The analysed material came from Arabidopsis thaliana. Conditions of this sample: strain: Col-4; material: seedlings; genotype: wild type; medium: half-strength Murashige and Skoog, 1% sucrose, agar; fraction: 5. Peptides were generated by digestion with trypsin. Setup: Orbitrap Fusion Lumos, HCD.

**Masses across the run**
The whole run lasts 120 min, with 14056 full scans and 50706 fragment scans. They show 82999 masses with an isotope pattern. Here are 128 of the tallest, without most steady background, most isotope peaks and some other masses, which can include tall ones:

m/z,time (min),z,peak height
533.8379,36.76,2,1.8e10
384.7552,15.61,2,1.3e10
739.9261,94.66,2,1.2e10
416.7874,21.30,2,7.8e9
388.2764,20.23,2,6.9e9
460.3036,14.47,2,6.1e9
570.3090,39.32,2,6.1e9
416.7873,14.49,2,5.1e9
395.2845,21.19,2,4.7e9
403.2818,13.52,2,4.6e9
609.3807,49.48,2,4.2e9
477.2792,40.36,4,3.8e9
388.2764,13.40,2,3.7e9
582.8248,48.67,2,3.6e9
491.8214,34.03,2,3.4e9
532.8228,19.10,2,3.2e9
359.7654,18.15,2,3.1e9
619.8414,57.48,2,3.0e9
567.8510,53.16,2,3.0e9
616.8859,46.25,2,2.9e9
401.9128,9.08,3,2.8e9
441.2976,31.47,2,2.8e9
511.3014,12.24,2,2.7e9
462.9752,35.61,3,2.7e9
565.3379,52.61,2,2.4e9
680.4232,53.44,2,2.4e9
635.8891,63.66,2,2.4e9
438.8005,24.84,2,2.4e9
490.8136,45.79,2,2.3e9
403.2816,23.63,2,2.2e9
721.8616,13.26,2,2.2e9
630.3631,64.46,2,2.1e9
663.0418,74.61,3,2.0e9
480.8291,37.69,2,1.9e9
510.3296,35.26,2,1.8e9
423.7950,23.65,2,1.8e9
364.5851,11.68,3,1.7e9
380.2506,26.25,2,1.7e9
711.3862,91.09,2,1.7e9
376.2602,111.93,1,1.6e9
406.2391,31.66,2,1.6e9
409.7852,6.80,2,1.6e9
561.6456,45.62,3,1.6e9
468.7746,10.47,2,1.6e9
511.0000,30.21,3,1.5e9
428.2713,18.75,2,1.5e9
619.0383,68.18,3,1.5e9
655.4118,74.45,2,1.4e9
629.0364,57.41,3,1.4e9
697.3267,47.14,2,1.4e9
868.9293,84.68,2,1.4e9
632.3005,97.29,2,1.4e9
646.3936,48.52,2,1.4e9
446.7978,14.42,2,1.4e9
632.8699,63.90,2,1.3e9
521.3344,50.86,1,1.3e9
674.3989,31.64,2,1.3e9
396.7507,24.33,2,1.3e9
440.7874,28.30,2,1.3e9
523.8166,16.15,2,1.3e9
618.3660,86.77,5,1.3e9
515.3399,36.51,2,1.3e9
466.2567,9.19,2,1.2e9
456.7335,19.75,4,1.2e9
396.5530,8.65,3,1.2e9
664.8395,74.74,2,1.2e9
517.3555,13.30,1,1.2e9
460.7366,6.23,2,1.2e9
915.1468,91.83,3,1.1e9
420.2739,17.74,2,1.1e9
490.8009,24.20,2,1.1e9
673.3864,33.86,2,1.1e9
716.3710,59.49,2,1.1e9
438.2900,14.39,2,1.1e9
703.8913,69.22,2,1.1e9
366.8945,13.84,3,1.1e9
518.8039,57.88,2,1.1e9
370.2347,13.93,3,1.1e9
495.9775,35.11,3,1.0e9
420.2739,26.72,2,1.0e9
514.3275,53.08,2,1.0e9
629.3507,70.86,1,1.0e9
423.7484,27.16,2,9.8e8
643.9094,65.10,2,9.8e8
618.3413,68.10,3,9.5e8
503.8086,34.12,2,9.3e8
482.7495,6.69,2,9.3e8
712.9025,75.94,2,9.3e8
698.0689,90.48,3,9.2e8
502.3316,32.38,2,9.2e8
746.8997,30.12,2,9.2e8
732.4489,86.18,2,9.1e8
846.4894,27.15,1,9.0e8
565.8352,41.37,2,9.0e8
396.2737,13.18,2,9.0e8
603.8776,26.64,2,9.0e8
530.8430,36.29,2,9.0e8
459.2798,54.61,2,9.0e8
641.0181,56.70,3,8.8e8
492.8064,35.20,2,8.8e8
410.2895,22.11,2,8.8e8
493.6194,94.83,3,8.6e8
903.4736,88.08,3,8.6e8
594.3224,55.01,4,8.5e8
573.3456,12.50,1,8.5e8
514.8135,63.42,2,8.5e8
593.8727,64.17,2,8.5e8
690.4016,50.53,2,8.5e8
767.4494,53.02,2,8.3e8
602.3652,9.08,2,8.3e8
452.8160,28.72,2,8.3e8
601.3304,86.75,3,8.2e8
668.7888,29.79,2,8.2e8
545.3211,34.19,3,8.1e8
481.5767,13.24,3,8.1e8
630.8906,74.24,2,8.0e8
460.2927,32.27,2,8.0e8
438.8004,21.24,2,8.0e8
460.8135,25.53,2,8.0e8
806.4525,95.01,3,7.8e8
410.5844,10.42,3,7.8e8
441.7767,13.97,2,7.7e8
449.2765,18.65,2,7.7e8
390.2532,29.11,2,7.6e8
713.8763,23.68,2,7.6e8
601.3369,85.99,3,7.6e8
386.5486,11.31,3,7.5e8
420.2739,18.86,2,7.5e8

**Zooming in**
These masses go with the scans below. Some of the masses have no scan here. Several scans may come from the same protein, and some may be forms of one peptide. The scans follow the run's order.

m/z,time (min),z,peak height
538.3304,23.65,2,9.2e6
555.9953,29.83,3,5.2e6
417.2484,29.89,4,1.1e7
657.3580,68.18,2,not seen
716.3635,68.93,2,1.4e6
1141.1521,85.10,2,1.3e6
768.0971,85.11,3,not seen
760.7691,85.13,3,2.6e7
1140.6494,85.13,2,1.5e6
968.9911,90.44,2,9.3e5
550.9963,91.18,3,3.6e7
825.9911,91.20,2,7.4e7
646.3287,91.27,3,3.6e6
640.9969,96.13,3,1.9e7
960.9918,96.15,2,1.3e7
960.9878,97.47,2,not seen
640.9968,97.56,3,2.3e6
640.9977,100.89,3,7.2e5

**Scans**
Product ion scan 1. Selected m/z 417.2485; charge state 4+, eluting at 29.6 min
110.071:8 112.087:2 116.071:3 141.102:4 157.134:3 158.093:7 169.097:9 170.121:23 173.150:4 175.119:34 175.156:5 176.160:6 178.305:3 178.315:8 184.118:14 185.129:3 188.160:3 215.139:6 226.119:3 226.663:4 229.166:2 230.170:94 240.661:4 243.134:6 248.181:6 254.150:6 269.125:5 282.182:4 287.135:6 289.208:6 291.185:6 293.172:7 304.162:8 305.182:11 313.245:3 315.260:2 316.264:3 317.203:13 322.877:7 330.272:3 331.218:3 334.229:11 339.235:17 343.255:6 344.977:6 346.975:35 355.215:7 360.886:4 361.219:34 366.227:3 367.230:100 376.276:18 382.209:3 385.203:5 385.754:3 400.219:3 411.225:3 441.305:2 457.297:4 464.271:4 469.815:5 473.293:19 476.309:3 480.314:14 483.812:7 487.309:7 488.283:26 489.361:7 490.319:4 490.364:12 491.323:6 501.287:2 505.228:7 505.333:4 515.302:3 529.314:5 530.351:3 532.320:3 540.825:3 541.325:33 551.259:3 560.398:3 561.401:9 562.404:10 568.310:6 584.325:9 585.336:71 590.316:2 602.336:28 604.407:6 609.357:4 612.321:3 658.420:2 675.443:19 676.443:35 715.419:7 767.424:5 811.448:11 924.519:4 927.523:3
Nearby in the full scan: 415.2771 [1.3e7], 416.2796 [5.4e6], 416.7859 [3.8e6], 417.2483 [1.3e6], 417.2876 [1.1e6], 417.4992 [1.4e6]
Identified fragments: 110.071 = imm H, 112.087 = imm R-NH3, 141.102 = int PA-CO, 157.134 = int AL-CO, 158.093 = y1-NH3+, 169.097 = int PA, 175.119 = y1+, 184.118 = b1++, 185.129 = int AL, 215.139 = int IE-CO, 230.170 = intact tag, 240.661 = b2++, 243.134 = int IE, 282.182 = int PAL, 287.135 = y2-NH3+, 293.172 = y5++, 304.162 = y2+, 305.182 = b3++, 322.877 = b4+++, 339.235 = a1+, 361.219 = b5+++, 367.230 = b1+, 400.219 = y3-NH3+, 411.225 = int PALE, 473.293 = int K[TMT6plex]D, 480.314 = b2+, 483.812 = b4++, 487.309 = int EK[TMT6plex], 488.283 = y4+, 529.314 = y7++, 532.320 = b5-H2O++, 541.325 = b5++, 568.310 = y5-NH3+, 584.325 = int EK[TMT6plex]D-H2O, 585.336 = y5+, 602.336 = int EK[TMT6plex]D, 609.357 = b3+, 715.419 = int IEK[TMT6plex]D
Peptide call: [TMT6plex]-HIEK[TMT6plex]DPALER
Confidence: confident, 99%
Source protein: Chaperone protein ClpC1, chloroplastic (CLPC1, Q9FI56) (or a close relative)

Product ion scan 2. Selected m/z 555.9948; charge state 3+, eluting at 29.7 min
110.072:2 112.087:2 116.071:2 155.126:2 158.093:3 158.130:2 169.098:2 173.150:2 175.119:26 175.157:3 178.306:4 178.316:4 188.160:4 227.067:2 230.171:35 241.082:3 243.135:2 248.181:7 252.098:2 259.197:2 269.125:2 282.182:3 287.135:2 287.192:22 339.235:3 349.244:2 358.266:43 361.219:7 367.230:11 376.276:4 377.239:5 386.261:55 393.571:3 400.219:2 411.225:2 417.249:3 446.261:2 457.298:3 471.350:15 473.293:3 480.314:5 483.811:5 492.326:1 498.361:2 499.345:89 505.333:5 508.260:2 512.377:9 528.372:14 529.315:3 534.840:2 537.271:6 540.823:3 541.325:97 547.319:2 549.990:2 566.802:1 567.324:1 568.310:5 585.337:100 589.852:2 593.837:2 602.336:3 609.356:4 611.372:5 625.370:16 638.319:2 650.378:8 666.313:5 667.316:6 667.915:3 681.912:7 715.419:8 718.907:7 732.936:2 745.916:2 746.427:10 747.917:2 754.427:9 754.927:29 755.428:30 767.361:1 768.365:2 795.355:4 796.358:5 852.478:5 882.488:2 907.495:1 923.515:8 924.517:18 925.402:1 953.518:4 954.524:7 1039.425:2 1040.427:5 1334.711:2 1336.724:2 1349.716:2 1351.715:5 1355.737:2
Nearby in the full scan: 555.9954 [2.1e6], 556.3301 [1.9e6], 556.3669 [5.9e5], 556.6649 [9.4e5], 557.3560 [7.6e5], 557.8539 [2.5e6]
The same neutral mass as scan 1, at another charge and at about the same time. Recurring here: scan 1's b1+, b2+, b3+, b4++, b5++, y1+, y5+ and y7++.
Identified fragments: 110.072 = imm H, 112.087 = imm R-NH3, 158.093 = y1-NH3+, 175.119 = y1+, 230.171 = intact tag, 282.182 = int PAL, 287.135 = y2-NH3+, 339.235 = a1+, 367.230 = b1+, 400.219 = y3-NH3+, 411.225 = int PALE, 417.249 = y3+, 480.314 = b2+, 483.811 = b4++, 529.315 = y7++, 541.325 = b5++, 549.990 = precursor-H2O+++, 567.324 = y5-H2O+, 568.310 = y5-NH3+, 585.337 = y5+, 589.852 = b6++, 593.837 = y8++, 602.336 = int EK[TMT6plex]D, 609.356 = b3+, 625.370 = b7++, 650.378 = y9++, 681.912 = b8++, 715.419 = int IEK[TMT6plex]D, 746.427 = b9++
Peptide call: [TMT6plex]-HIEK[TMT6plex]DPALER
Confidence: confident, 99%
Source protein: Chaperone protein ClpC1, chloroplastic (CLPC1, Q9FI56) (or a close relative)

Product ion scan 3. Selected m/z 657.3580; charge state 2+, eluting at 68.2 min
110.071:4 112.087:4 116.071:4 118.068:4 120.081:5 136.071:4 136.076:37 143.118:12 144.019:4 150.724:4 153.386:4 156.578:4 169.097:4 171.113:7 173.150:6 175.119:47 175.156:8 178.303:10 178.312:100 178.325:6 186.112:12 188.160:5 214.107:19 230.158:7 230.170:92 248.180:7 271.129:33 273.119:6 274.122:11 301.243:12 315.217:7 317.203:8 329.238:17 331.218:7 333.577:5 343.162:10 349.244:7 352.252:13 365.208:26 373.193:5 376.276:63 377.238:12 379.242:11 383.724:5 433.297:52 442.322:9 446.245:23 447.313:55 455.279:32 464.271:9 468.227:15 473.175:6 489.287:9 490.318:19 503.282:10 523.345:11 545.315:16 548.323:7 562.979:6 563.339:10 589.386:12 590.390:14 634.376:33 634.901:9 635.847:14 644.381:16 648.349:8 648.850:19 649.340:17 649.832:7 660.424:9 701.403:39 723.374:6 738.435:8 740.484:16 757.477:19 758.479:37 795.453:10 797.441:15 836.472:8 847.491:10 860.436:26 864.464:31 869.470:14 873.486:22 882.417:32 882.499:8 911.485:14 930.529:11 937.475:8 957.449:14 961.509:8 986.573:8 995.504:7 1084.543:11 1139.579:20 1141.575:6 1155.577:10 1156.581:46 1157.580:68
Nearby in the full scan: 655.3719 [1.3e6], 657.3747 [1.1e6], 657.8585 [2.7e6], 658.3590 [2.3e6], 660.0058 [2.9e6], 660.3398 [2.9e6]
Identified fragments: 112.087 = imm R-NH3, 120.081 = imm F, 136.076 = imm Y, 175.119 = y1+, 230.170 = intact tag, 273.119 = y2-NH3+, 349.244 = a1+, 377.238 = b1+, 464.271 = b2+, 563.339 = b3+, 634.376 = b4+, 648.349 = precursor-H2O++, 648.850 = precursor-NH3++, 797.441 = b5+, 911.485 = b6+, 937.475 = y8+
Peptide call: [TMT6plex]-FSVAYNLDR
Confidence: confident, 99%
Source protein: Vesicle-associated membrane protein 727 (VAMP727, Q9M376)

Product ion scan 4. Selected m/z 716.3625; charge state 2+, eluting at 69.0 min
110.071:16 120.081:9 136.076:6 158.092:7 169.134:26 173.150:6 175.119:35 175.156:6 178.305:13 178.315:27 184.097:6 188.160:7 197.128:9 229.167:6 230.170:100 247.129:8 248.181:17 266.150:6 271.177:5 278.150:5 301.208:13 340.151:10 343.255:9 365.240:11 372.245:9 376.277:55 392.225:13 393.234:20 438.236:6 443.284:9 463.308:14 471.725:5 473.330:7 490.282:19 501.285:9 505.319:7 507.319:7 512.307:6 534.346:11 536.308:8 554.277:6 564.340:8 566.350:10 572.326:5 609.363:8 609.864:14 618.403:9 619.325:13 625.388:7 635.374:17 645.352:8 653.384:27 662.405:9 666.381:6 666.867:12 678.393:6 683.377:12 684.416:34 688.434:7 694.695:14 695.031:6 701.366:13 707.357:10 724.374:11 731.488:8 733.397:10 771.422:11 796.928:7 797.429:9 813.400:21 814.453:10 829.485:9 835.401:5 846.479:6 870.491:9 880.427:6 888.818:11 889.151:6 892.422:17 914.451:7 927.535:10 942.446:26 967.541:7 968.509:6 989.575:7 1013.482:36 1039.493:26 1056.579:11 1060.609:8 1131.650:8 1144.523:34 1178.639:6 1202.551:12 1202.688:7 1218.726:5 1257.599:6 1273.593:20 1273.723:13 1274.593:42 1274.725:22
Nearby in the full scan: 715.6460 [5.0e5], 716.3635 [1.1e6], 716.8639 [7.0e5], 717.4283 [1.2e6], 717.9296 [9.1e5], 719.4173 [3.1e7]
Identified fragments: 120.081 = imm F, 136.076 = imm Y, 158.092 = y1-NH3+, 175.119 = y1+, 230.170 = intact tag, 271.177 = y2-NH3+, 365.240 = a1+, 393.234 = b1+, 490.282 = y4+, 512.307 = a2+, 619.325 = y5+, 707.357 = precursor-H2O++, 813.400 = b5+, 835.401 = y7+, 892.422 = y8+, 914.451 = a6+, 942.446 = b6+, 1013.482 = b7+, 1039.493 = y9+, 1144.523 = b8+, 1257.599 = b9+
Peptide call: [TMT6plex]-YFGSEEAMIR
Confidence: confident, 99%
Source protein: Chaperone protein ClpC1, chloroplastic (CLPC1, Q9FI56) (or a close relative)

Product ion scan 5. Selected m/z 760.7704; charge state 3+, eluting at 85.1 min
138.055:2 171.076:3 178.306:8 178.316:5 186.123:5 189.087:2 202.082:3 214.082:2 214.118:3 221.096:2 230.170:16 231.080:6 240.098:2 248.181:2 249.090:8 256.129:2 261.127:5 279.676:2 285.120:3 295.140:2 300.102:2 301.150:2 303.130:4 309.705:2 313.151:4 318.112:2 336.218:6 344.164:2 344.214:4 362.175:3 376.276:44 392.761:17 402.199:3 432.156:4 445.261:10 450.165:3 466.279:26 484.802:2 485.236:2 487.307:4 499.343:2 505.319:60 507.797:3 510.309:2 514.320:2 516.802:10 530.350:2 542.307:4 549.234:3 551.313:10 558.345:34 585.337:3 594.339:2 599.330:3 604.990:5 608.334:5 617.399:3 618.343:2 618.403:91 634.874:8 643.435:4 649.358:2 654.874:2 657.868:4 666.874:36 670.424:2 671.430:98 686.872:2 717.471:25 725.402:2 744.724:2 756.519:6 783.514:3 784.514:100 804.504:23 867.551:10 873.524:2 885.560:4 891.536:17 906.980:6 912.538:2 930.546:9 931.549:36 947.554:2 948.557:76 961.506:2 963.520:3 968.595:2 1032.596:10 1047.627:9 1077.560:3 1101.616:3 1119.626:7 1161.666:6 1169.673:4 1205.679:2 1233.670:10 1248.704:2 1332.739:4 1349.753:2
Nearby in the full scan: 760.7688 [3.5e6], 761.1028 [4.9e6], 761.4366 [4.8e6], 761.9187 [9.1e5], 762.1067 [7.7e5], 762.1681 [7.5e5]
Identified fragments: 171.076 = int TS-H2O, 186.123 = int NV-CO, 189.087 = int TS, 202.082 = int SN, 214.118 = int NV, 221.096 = int M[Oxidation]T-CO, 230.170 = intact tag, 231.080 = int M[Oxidation]T-H2O, 249.090 = int M[Oxidation]T, 261.127 = int IM[Oxidation], 285.120 = int TSN-H2O, 301.150 = int SNV, 303.130 = int TSN, 309.705 = y3++, 344.164 = int IM[Oxidation]T-H2O, 344.214 = b1+, 362.175 = int IM[Oxidation]T, 376.276 = y1+, 402.199 = int TSNV, 445.261 = b2+, 450.165 = int M[Oxidation]TSN, 487.307 = y2-H2O+, 505.319 = y2+, 530.350 = a3+, 558.345 = b3+, 618.403 = y3+, 643.435 = a4+, 671.430 = b4+, 717.471 = y4+, 756.519 = a5+, 784.514 = b5+, 804.504 = y5+, 867.551 = b6-CH4SO+, 873.524 = y6-H2O+, 891.536 = y6+, 930.546 = y7-H2O+, 931.549 = b6+, 948.557 = y7+, 968.595 = b7-CH4SO+, 1032.596 = b7+, 1047.627 = y8+, 1101.616 = b8-H2O+, 1119.626 = b8+, 1161.666 = y9+, 1169.673 = b9-CH4SO+, 1205.679 = a9+, 1233.670 = b9+, 1248.704 = y10+, 1332.739 = b10+, 1349.753 = y11+
Peptide call: [TMT6plex]-NTLLIM[Oxidation]TSNVGSSVIEK[TMT6plex]
Confidence: confident, 99%
Source protein: Chaperone protein ClpC1, chloroplastic (CLPC1, Q9FI56) (or a close relative)

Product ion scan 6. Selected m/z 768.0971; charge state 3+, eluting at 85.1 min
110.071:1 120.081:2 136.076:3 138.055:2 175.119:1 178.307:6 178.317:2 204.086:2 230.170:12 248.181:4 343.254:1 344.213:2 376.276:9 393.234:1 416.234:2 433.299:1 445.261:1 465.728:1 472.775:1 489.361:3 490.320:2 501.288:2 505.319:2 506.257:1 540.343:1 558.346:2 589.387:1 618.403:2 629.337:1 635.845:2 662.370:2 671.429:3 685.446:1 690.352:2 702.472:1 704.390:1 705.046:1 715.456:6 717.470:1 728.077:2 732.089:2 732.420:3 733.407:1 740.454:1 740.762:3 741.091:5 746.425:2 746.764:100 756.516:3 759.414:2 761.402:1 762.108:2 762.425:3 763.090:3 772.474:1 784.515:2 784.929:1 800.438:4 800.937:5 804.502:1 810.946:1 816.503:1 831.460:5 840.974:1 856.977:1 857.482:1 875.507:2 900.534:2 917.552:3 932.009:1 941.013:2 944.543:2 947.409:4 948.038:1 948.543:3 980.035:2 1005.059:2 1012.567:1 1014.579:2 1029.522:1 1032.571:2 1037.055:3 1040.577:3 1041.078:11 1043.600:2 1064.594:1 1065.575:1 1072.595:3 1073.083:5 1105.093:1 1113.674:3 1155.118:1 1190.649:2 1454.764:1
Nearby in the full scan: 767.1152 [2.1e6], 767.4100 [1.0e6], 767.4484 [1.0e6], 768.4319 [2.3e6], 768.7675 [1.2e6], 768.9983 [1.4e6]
Identified fragments: no assignments
Peptide call: unidentified

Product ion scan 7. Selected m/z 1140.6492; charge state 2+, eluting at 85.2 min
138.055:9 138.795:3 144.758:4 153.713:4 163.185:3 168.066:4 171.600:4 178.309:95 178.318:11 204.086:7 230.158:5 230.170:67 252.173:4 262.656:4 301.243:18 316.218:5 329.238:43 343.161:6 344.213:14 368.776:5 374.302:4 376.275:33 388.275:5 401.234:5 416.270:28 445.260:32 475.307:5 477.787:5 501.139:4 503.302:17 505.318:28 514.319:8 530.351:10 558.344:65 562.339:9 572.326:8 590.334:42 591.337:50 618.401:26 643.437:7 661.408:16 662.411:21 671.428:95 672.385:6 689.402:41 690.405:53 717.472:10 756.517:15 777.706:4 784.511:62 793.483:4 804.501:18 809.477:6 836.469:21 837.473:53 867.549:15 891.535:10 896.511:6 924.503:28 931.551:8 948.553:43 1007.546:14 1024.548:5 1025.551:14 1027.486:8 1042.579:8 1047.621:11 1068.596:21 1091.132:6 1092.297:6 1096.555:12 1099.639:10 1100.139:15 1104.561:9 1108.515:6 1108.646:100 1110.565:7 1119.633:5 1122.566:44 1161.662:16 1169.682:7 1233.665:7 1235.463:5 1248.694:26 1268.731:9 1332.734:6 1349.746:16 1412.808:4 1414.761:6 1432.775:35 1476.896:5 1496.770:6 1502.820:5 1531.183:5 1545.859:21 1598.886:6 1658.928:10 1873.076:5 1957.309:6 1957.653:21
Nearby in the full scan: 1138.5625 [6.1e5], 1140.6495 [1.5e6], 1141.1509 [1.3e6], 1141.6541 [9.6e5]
Same neutral mass as scan 5, in a different charge state and at about the same time. The peaks in common include scan 5's y4+, y5+, y6+, y7+, y8+, y9+, y10+ and y11+.
Identified fragments: 230.170 = intact tag, 316.218 = a1+, 344.213 = b1+, 376.275 = y1+, 445.260 = b2+, 505.318 = y2+, 530.351 = a3+, 558.344 = b3+, 572.326 = y9-H2O++, 618.401 = y3+, 643.437 = a4+, 671.428 = b4+, 717.472 = y4+, 756.517 = a5+, 784.511 = b5+, 804.501 = y5+, 867.549 = b6-CH4SO+, 891.535 = y6+, 931.551 = b6+, 948.553 = y7+, 1047.621 = y8+, 1108.646 = precursor-CH4SO++, 1119.633 = b8+, 1161.662 = y9+, 1233.665 = b9+, 1248.694 = y10+, 1268.731 = b10-CH4SO+, 1332.734 = b10+, 1349.746 = y11+, 1432.775 = y12-CH4SO+, 1496.770 = y12+, 1545.859 = y13-CH4SO+, 1598.886 = b14-CH4SO+, 1873.076 = y16-CH4SO+
Peptide call: [TMT6plex]-NTLLIM[Oxidation]TSNVGSSVIEK[TMT6plex]
Confidence: confident, 99%
Source protein: Chaperone protein ClpC1, chloroplastic (CLPC1, Q9FI56) (or a close relative)

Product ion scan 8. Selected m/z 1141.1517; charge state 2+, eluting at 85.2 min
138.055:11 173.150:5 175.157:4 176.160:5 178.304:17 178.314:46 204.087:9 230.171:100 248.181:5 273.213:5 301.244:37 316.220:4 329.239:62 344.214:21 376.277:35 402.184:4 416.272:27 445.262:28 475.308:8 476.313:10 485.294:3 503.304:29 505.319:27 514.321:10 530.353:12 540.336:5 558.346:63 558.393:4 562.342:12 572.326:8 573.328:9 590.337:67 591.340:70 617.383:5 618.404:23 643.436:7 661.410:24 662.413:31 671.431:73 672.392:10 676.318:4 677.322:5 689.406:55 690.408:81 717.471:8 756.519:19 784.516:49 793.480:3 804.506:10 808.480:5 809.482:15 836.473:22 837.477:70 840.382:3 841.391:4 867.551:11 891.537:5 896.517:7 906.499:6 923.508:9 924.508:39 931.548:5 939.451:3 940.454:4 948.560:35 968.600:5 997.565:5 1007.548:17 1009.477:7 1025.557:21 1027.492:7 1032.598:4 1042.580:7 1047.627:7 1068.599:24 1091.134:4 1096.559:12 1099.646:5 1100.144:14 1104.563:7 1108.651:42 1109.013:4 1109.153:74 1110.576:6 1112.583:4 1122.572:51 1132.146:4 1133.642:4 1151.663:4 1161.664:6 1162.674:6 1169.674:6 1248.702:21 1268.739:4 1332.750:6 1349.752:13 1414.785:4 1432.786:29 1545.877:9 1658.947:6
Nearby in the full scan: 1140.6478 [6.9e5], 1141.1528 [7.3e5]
Identified fragments: 230.171 = intact tag, 316.220 = a1+, 344.214 = b1+, 376.277 = y1+, 445.262 = b2+, 505.319 = y2+, 530.353 = a3+, 540.336 = b3-H2O+, 558.346 = b3+, 618.404 = y3+, 643.436 = a4+, 671.431 = b4+, 717.471 = y4+, 756.519 = a5+, 784.516 = b5+, 804.506 = y5+, 867.551 = b6-CH4SO+, 891.537 = y6+, 931.548 = b6+, 948.560 = y7+, 968.600 = b7-CH4SO+, 1032.598 = b7+, 1047.627 = y8+, 1108.651 = precursor-CH4SO++, 1109.153 = precursor-CH4SO++ M+1, 1132.146 = precursor-NH3++, 1161.664 = y9+, 1162.674 = y9+ M+1, 1169.674 = b9-CH4SO+, 1248.702 = y10+, 1268.739 = b10-CH4SO+, 1332.750 = b10+, 1349.752 = y11+, 1432.786 = y12-CH4SO+, 1545.877 = y13-CH4SO+, 1658.947 = y14-CH4SO+
Peptide call: [TMT6plex]-NTLLIM[Oxidation]TSNVGSSVIEK[TMT6plex] picked at isotope +1
Confidence: confident, 99%
Source protein: Chaperone protein ClpC1, chloroplastic (CLPC1, Q9FI56) (or a close relative)

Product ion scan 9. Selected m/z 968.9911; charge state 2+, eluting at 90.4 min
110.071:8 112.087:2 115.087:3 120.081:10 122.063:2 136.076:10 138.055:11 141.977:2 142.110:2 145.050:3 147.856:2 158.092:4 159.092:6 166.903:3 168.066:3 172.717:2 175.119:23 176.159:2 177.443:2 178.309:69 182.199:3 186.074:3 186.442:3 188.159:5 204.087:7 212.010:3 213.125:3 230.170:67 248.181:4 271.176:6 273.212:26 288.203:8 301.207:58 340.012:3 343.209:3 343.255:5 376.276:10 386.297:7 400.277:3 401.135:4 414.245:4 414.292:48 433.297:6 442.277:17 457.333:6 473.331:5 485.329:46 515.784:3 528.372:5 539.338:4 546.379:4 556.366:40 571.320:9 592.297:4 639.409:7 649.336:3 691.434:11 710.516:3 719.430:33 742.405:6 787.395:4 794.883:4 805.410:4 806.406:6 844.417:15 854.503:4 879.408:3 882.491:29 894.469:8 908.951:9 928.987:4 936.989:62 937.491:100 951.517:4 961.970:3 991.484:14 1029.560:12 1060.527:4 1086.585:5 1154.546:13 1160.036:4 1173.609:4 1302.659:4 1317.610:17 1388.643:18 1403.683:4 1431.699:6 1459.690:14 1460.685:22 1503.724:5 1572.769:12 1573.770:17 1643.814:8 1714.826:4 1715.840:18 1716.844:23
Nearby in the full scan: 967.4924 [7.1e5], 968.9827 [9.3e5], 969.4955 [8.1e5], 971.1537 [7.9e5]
Identified fragments: 112.087 = imm R-NH3, 120.081 = imm F, 136.076 = imm Y, 158.092 = y1-NH3+, 175.119 = y1+, 230.170 = intact tag, 271.176 = y2-NH3+, 273.212 = a1+, 288.203 = y2+, 301.207 = b1+, 386.297 = a2+, 414.292 = b2+, 442.277 = y4-CH4SO+, 457.333 = a3+, 485.329 = b3+, 528.372 = a4+, 556.366 = b4+, 571.320 = y5-CH4SO+, 691.434 = a5+, 719.430 = b5+, 787.395 = y7-CH4SO+, 844.417 = y8-CH4SO+, 854.503 = a6+, 882.491 = b6+, 936.989 = precursor-CH4SO++, 937.491 = precursor-CH4SO++ M+1, 991.484 = y9-CH4SO+, 1029.560 = b7+, 1086.585 = b8+, 1154.546 = y10-CH4SO+, 1173.609 = b9+, 1302.659 = b10+, 1317.610 = y11-CH4SO+, 1388.643 = y12-CH4SO+, 1431.699 = b11+, 1459.690 = y13-CH4SO+, 1460.685 = y13-CH4SO+ M+1, 1572.769 = y14-CH4SO+, 1573.770 = y14-CH4SO+ M+1
Peptide call: [TMT6plex]-ALAAYYFGSEEAM[Oxidation]IR
Confidence: confident, 99%
Source protein: Chaperone protein ClpC1, chloroplastic (CLPC1, Q9FI56) (or a close relative)

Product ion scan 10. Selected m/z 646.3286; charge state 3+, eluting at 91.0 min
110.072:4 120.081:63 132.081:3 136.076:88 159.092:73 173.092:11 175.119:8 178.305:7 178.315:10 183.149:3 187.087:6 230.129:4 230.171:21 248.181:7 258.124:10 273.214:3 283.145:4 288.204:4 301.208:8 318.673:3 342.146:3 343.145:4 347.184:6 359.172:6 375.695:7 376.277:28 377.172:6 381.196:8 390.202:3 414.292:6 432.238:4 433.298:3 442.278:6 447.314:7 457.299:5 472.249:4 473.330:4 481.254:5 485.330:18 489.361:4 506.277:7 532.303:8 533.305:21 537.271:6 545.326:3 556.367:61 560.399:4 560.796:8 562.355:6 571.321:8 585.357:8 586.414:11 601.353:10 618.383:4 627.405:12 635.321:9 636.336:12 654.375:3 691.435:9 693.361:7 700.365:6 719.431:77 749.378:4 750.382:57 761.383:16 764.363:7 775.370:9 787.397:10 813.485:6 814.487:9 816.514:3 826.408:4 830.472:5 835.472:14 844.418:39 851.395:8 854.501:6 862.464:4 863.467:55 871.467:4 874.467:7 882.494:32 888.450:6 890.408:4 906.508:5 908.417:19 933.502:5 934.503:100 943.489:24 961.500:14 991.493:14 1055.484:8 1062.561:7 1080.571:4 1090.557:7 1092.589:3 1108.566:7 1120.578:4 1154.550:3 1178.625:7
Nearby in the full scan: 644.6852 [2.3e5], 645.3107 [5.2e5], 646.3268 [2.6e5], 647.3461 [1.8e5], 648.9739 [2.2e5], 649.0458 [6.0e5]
The same neutral mass as scan 9, at another charge. The peaks in common include scan 9's b1+, b2+, b3+, b4+, b5+, b6+, y1+ and y2+.
Identified fragments: 120.081 = imm F, 136.076 = imm Y, 175.119 = y1+, 230.171 = intact tag, 273.214 = a1+, 288.204 = y2+, 301.208 = b1+, 414.292 = b2+, 442.278 = y4-CH4SO+, 485.330 = b3+, 506.277 = y4+, 556.367 = b4+, 571.321 = y5-CH4SO+, 635.321 = y5+, 691.435 = a5+, 700.365 = y6-CH4SO+, 719.431 = b5+, 764.363 = y6+, 787.397 = y7-CH4SO+, 844.418 = y8-CH4SO+, 851.395 = y7+, 854.501 = a6+, 882.494 = b6+, 890.408 = y8-H2O+, 908.417 = y8+, 991.493 = y9-CH4SO+, 1055.484 = y9+, 1154.550 = y10-CH4SO+
Peptide call: [TMT6plex]-ALAAYYFGSEEAM[Oxidation]IR
Confidence: confident, 99%
Source protein: Chaperone protein ClpC1, chloroplastic (CLPC1, Q9FI56) (or a close relative)

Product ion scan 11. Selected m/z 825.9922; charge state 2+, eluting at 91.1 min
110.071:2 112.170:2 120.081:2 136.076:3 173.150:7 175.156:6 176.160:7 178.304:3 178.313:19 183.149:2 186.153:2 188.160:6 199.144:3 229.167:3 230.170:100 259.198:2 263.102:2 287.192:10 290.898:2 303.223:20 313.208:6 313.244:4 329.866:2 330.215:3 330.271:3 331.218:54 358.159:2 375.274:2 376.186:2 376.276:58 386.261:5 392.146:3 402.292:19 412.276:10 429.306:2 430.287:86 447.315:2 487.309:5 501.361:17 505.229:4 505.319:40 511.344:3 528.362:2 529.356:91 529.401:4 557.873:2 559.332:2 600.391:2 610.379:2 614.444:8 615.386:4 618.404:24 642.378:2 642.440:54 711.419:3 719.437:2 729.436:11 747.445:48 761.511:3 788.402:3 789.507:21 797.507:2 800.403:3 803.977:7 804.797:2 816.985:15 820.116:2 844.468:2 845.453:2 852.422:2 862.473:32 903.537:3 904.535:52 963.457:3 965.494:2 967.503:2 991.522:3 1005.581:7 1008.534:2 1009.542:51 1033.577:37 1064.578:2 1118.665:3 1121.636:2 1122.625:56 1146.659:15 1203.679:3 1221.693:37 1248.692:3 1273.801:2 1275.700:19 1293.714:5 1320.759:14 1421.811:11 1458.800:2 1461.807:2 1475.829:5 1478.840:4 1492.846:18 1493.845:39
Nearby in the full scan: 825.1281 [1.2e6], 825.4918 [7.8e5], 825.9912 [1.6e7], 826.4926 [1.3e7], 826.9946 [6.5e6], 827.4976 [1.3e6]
Identified fragments: 120.081 = imm F, 199.144 = int VV, 230.170 = intact tag, 263.102 = int FD, 303.223 = a1+, 331.218 = b1+, 358.159 = int DEI, 376.186 = int LFD, 376.276 = y1+, 392.146 = int FDE, 402.292 = a2+, 412.276 = b2-H2O+, 430.287 = b2+, 487.309 = y2-H2O+, 501.361 = a3+, 505.229 = int LFDE, 505.319 = y2+, 511.344 = b3-H2O+, 529.356 = b3+, 600.391 = y3-H2O+, 614.444 = a4+, 618.404 = y3+, 642.440 = b4+, 729.436 = y4-H2O+, 747.445 = y4+, 761.511 = a5+, 789.507 = b5+, 816.985 = precursor-H2O++, 844.468 = y5-H2O+, 845.453 = y5-NH3+, 862.473 = y5+, 904.535 = b6+, 991.522 = y6-H2O+, 1005.581 = a7+, 1009.542 = y6+, 1033.577 = b7+, 1118.665 = a8+, 1122.625 = y7+, 1146.659 = b8+, 1203.679 = y8-H2O+, 1221.693 = y8+, 1275.700 = b9+, 1320.759 = y9+
Peptide call: [TMT6plex]-TVVLFDEIEK[TMT6plex]
Confidence: confident, 99%
Source protein: Chaperone protein ClpC1, chloroplastic (CLPC1, Q9FI56) (or a close relative)

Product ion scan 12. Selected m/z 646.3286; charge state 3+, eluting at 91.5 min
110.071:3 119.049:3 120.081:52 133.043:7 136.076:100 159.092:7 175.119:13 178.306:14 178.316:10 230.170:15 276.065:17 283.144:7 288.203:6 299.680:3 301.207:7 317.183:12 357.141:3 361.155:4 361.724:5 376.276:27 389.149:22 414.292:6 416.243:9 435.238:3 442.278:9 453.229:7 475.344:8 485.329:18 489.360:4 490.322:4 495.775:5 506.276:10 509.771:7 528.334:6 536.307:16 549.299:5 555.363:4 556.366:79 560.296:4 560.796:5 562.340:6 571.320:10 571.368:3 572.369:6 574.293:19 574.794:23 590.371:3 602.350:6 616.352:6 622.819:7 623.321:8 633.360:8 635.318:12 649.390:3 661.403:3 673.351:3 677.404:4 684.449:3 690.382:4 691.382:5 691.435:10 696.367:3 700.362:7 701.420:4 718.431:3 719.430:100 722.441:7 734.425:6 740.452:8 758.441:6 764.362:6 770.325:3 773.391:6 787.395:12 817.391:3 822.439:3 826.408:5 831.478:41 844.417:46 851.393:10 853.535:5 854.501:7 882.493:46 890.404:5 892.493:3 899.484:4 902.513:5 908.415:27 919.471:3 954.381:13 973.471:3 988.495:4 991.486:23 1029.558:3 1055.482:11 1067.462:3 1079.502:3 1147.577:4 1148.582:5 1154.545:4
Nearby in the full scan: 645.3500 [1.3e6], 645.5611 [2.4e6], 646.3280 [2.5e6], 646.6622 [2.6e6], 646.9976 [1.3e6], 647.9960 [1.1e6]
The same precursor as scan 10. The peaks in common include scan 10's y1+, y2+, y4+, y5+, y6+, y7+, y8+ and y9+.
Identified fragments: 120.081 = imm F, 136.076 = imm Y, 175.119 = y1+, 230.170 = intact tag, 288.203 = y2+, 301.207 = b1+, 414.292 = b2+, 435.238 = y3+, 442.278 = y4-CH4SO+, 485.329 = b3+, 506.276 = y4+, 556.366 = b4+, 571.320 = y5-CH4SO+, 635.318 = y5+, 691.435 = a5+, 700.362 = y6-CH4SO+, 701.420 = b5-H2O+, 719.430 = b5+, 764.362 = y6+, 787.395 = y7-CH4SO+, 844.417 = y8-CH4SO+, 851.393 = y7+, 854.501 = a6+, 882.493 = b6+, 890.404 = y8-H2O+, 908.415 = y8+, 991.486 = y9-CH4SO+, 1029.558 = b7+, 1055.482 = y9+, 1154.545 = y10-CH4SO+
Peptide call: [TMT6plex]-ALAAYYFGSEEAM[Oxidation]IR
Confidence: confident, 99%
Source protein: Chaperone protein ClpC1, chloroplastic (CLPC1, Q9FI56) (or a close relative)

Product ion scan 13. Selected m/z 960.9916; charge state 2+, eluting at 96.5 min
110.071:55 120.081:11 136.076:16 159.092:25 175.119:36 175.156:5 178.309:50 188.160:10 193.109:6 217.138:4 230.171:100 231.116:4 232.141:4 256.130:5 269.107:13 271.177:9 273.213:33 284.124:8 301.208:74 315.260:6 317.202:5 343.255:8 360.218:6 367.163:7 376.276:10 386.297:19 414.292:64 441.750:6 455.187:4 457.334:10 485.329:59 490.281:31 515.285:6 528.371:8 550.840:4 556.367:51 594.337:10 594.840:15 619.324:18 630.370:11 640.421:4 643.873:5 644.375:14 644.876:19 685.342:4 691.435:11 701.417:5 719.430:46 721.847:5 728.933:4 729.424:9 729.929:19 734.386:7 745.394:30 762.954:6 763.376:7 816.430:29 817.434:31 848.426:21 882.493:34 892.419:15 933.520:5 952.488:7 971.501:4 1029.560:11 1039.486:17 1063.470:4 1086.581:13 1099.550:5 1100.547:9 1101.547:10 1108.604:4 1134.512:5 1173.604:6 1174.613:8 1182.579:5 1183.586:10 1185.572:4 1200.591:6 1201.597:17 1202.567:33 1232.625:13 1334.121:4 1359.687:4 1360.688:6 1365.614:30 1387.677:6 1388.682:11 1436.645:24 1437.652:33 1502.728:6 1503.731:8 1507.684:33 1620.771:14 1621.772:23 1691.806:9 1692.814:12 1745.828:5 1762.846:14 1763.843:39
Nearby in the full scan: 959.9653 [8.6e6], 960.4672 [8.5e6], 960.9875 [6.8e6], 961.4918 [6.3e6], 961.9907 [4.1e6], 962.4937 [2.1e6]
Compared with scan 10, the neutral mass is about 16.00 Da lighter. The peaks in common include that scan's b1+, b2+, b3+, b4+, b5+, b6+ and y1+. Shifted by that mass: scan 10's y4+ to 490.281, y5+ to 619.324, y8+ to 892.419, y9+ to 1039.486.
Identified fragments: 120.081 = imm F, 136.076 = imm Y, 175.119 = y1+, 230.171 = intact tag, 271.177 = y2-NH3+, 273.213 = a1+, 301.208 = b1+, 386.297 = a2+, 414.292 = b2+, 457.334 = a3+, 485.329 = b3+, 490.281 = y4+, 528.371 = a4+, 556.367 = b4+, 619.324 = y5+, 691.435 = a5+, 701.417 = b5-H2O+, 719.430 = b5+, 882.493 = b6+, 892.419 = y8+, 1029.560 = b7+, 1039.486 = y9+, 1086.581 = b8+, 1173.604 = b9+, 1174.613 = b9+ M+1, 1365.614 = y11+, 1436.645 = y12+, 1437.652 = y12+ M+1, 1502.728 = b12+, 1503.731 = b12+ M+1, 1507.684 = y13+, 1620.771 = y14+, 1621.772 = y14+ M+1
Peptide call: [TMT6plex]-ALAAYYFGSEEAMIR
Confidence: confident, 99%
Source protein: Chaperone protein ClpC1, chloroplastic (CLPC1, Q9FI56) (or a close relative)

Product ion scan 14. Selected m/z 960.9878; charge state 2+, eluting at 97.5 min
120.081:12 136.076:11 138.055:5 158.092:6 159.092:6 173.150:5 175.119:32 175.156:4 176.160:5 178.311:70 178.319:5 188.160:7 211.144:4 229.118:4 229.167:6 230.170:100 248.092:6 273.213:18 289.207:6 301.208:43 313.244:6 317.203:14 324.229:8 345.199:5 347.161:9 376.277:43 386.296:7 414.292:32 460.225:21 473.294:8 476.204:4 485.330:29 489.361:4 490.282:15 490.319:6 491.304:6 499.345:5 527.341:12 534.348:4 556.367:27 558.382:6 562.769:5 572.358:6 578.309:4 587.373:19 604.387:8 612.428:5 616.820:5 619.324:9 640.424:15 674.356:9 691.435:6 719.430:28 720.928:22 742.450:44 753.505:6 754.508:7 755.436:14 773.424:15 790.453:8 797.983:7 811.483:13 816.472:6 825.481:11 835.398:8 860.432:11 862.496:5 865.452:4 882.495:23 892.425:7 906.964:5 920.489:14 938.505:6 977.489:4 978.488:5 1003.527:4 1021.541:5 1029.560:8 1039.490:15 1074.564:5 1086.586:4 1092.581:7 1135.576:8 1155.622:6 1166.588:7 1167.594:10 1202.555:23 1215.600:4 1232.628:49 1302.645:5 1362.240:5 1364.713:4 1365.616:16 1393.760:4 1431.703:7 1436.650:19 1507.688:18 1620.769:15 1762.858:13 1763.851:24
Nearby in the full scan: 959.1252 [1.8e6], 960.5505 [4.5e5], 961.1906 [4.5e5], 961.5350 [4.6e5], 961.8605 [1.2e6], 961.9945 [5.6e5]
Same precursor as scan 13. Recurring here: that scan's y4+, y5+, y8+, y9+, y11+, y12+, y13+ and y14+.
Identified fragments: 120.081 = imm F, 136.076 = imm Y, 158.092 = y1-NH3+, 175.119 = y1+, 230.170 = intact tag, 273.213 = a1+, 301.208 = b1+, 386.296 = a2+, 414.292 = b2+, 485.330 = b3+, 490.282 = y4+, 556.367 = b4+, 619.324 = y5+, 691.435 = a5+, 719.430 = b5+, 835.398 = y7+, 882.495 = b6+, 892.425 = y8+, 1029.560 = b7+, 1039.490 = y9+, 1086.586 = b8+, 1202.555 = y10+, 1365.616 = y11+, 1431.703 = b11+, 1436.650 = y12+, 1507.688 = y13+, 1620.769 = y14+
Peptide call: [TMT6plex]-ALAAYYFGSEEAMIR
Confidence: confident, 99%
Source protein: Chaperone protein ClpC1, chloroplastic (CLPC1, Q9FI56) (or a close relative)
Further peaks fit a co-eluting peptide: [TMT6plex]-SPLLIFNDADIDK[TMT6plex] [z=2] - 376.277 = y1+, 491.304 = y2+, 527.341 = b3+, 604.387 = y3+, 640.424 = b4+, 753.505 = b5+, 790.453 = y5+, 1166.588 = y8+

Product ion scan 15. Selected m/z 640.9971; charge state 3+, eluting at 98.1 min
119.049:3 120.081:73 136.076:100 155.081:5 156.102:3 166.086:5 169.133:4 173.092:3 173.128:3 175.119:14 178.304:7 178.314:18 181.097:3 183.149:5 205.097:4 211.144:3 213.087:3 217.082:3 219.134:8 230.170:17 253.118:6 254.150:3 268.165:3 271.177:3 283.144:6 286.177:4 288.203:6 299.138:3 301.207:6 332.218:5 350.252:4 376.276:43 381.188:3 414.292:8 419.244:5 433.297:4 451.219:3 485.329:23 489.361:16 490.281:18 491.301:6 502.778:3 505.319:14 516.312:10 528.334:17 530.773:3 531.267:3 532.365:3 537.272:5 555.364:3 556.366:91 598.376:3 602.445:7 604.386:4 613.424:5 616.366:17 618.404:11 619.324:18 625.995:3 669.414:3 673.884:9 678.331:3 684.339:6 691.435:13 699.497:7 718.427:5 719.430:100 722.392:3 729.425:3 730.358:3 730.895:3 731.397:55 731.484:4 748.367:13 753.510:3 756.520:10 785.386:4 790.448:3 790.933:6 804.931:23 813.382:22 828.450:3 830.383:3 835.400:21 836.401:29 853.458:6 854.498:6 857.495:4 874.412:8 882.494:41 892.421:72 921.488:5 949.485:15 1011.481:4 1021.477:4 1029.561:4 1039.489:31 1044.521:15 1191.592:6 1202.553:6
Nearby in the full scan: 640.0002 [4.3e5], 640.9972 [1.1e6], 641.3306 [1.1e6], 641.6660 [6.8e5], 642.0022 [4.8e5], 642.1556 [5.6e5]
Same neutral mass as scan 13, at another charge, but 2 min later. The peaks in common include that scan's b5+, b6+, b7+, y1+, y4+, y5+, y8+ and y9+.
Identified fragments: 120.081 = imm F, 136.076 = imm Y, 175.119 = y1+, 205.097 = int FG, 217.082 = int SE, 230.170 = intact tag, 271.177 = y2-NH3+, 288.203 = y2+, 301.207 = b1+, 414.292 = b2+, 419.244 = y3+, 485.329 = b3+, 490.281 = y4+, 556.366 = b4+, 619.324 = y5+, 691.435 = a5+, 719.430 = b5+, 730.358 = y6-H2O+, 748.367 = y6+, 835.400 = y7+, 854.498 = a6+, 874.412 = y8-H2O+, 882.494 = b6+, 892.421 = y8+, 1021.477 = y9-H2O+, 1029.561 = b7+, 1039.489 = y9+, 1202.553 = y10+
Peptide call: [TMT6plex]-ALAAYYFGSEEAMIR
Confidence: confident, 99%
Source protein: Chaperone protein ClpC1, chloroplastic (CLPC1, Q9FI56) (or a close relative)
Further peaks fit a co-eluting peptide: [TMT6plex]-TWVPDSEFLLEK[TMT6plex] [z=3] - 376.276 = y1+, 505.319 = y2+, 616.366 = b3+, 618.404 = y3+, 731.484 = y4+, 828.450 = b5+, 1044.521 = b7+, 1191.592 = b8+

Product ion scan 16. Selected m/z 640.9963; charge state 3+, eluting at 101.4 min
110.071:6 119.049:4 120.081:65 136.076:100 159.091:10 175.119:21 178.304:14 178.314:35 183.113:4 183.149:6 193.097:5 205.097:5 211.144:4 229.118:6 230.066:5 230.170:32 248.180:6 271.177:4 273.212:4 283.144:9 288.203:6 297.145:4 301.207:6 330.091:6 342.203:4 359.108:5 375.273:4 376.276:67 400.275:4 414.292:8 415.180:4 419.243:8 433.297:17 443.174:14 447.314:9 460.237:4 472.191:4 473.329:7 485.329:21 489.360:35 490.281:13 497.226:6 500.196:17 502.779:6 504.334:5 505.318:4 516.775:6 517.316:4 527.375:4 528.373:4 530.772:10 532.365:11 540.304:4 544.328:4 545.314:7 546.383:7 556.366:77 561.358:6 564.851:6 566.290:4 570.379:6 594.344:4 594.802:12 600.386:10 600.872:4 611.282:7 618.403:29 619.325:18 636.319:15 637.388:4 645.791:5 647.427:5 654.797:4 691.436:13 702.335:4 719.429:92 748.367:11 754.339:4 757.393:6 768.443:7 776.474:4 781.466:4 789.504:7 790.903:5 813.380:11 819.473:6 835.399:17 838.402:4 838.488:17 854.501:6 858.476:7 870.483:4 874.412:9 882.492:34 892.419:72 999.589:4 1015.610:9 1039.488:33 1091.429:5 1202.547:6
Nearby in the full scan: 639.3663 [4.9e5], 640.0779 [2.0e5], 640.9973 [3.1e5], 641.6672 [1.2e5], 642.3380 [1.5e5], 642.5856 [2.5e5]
The same neutral mass as scan 13, in a different charge state, but 5 min later. The peaks in common include that scan's b4+, b5+, b6+, y1+, y4+, y5+, y8+ and y9+.
Identified fragments: 120.081 = imm F, 136.076 = imm Y, 175.119 = y1+, 205.097 = int FG, 230.170 = intact tag, 271.177 = y2-NH3+, 273.212 = a1+, 288.203 = y2+, 301.207 = b1+, 414.292 = b2+, 419.243 = y3+, 485.329 = b3+, 490.281 = y4+, 528.373 = a4+, 556.366 = b4+, 619.325 = y5+, 691.436 = a5+, 719.429 = b5+, 748.367 = y6+, 835.399 = y7+, 854.501 = a6+, 874.412 = y8-H2O+, 882.492 = b6+, 892.419 = y8+, 1039.488 = y9+, 1202.547 = y10+
Peptide call: [TMT6plex]-ALAAYYFGSEEAMIR
Confidence: confident, 99%
Source protein: Chaperone protein ClpC1, chloroplastic (CLPC1, Q9FI56) (or a close relative)

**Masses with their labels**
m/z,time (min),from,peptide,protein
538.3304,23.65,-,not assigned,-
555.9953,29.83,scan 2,[TMT6plex]-HIEK[TMT6plex]DPALER,CLPC1 (or a close relative)
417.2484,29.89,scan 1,[TMT6plex]-HIEK[TMT6plex]DPALER,CLPC1 (or a close relative)
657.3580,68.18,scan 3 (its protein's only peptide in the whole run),[TMT6plex]-FSVAYNLDR,VAMP727 (rests on one peptide)
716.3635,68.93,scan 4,[TMT6plex]-YFGSEEAMIR,CLPC1 (or a close relative)
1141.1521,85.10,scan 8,[TMT6plex]-NTLLIM[Oxidation]TSNVGSSVIEK[TMT6plex] picked at isotope +1,CLPC1 (or a close relative)
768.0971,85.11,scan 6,not assigned,-
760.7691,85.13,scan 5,[TMT6plex]-NTLLIM[Oxidation]TSNVGSSVIEK[TMT6plex],CLPC1 (or a close relative)
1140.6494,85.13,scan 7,[TMT6plex]-NTLLIM[Oxidation]TSNVGSSVIEK[TMT6plex],CLPC1 (or a close relative)
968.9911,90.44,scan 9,[TMT6plex]-ALAAYYFGSEEAM[Oxidation]IR,CLPC1 (or a close relative)
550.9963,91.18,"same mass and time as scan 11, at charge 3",[TMT6plex]-TVVLFDEIEK[TMT6plex],CLPC1 (or a close relative)
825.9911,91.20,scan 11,[TMT6plex]-TVVLFDEIEK[TMT6plex],CLPC1 (or a close relative)
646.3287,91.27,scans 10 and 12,[TMT6plex]-ALAAYYFGSEEAM[Oxidation]IR,CLPC1 (or a close relative)
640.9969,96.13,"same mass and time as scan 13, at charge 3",[TMT6plex]-ALAAYYFGSEEAMIR,CLPC1 (or a close relative)
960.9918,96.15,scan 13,[TMT6plex]-ALAAYYFGSEEAMIR,CLPC1 (or a close relative)
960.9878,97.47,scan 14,[TMT6plex]-ALAAYYFGSEEAMIR,CLPC1 (or a close relative)
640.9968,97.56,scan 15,[TMT6plex]-ALAAYYFGSEEAMIR,CLPC1 (or a close relative)
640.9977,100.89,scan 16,[TMT6plex]-ALAAYYFGSEEAMIR,CLPC1 (or a close relative)

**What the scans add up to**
- Scans 1, 2, 4, 5, 7, 8, 9, 10, 11, 12, 13, 14, 15 and 16: 5 peptides of Chaperone protein ClpC1, chloroplastic (CLPC1, Q9FI56). These scans cover residues 417-426, 657-671, 712-721 and 751-767 of its 929 residues. Each could also come from a close relative.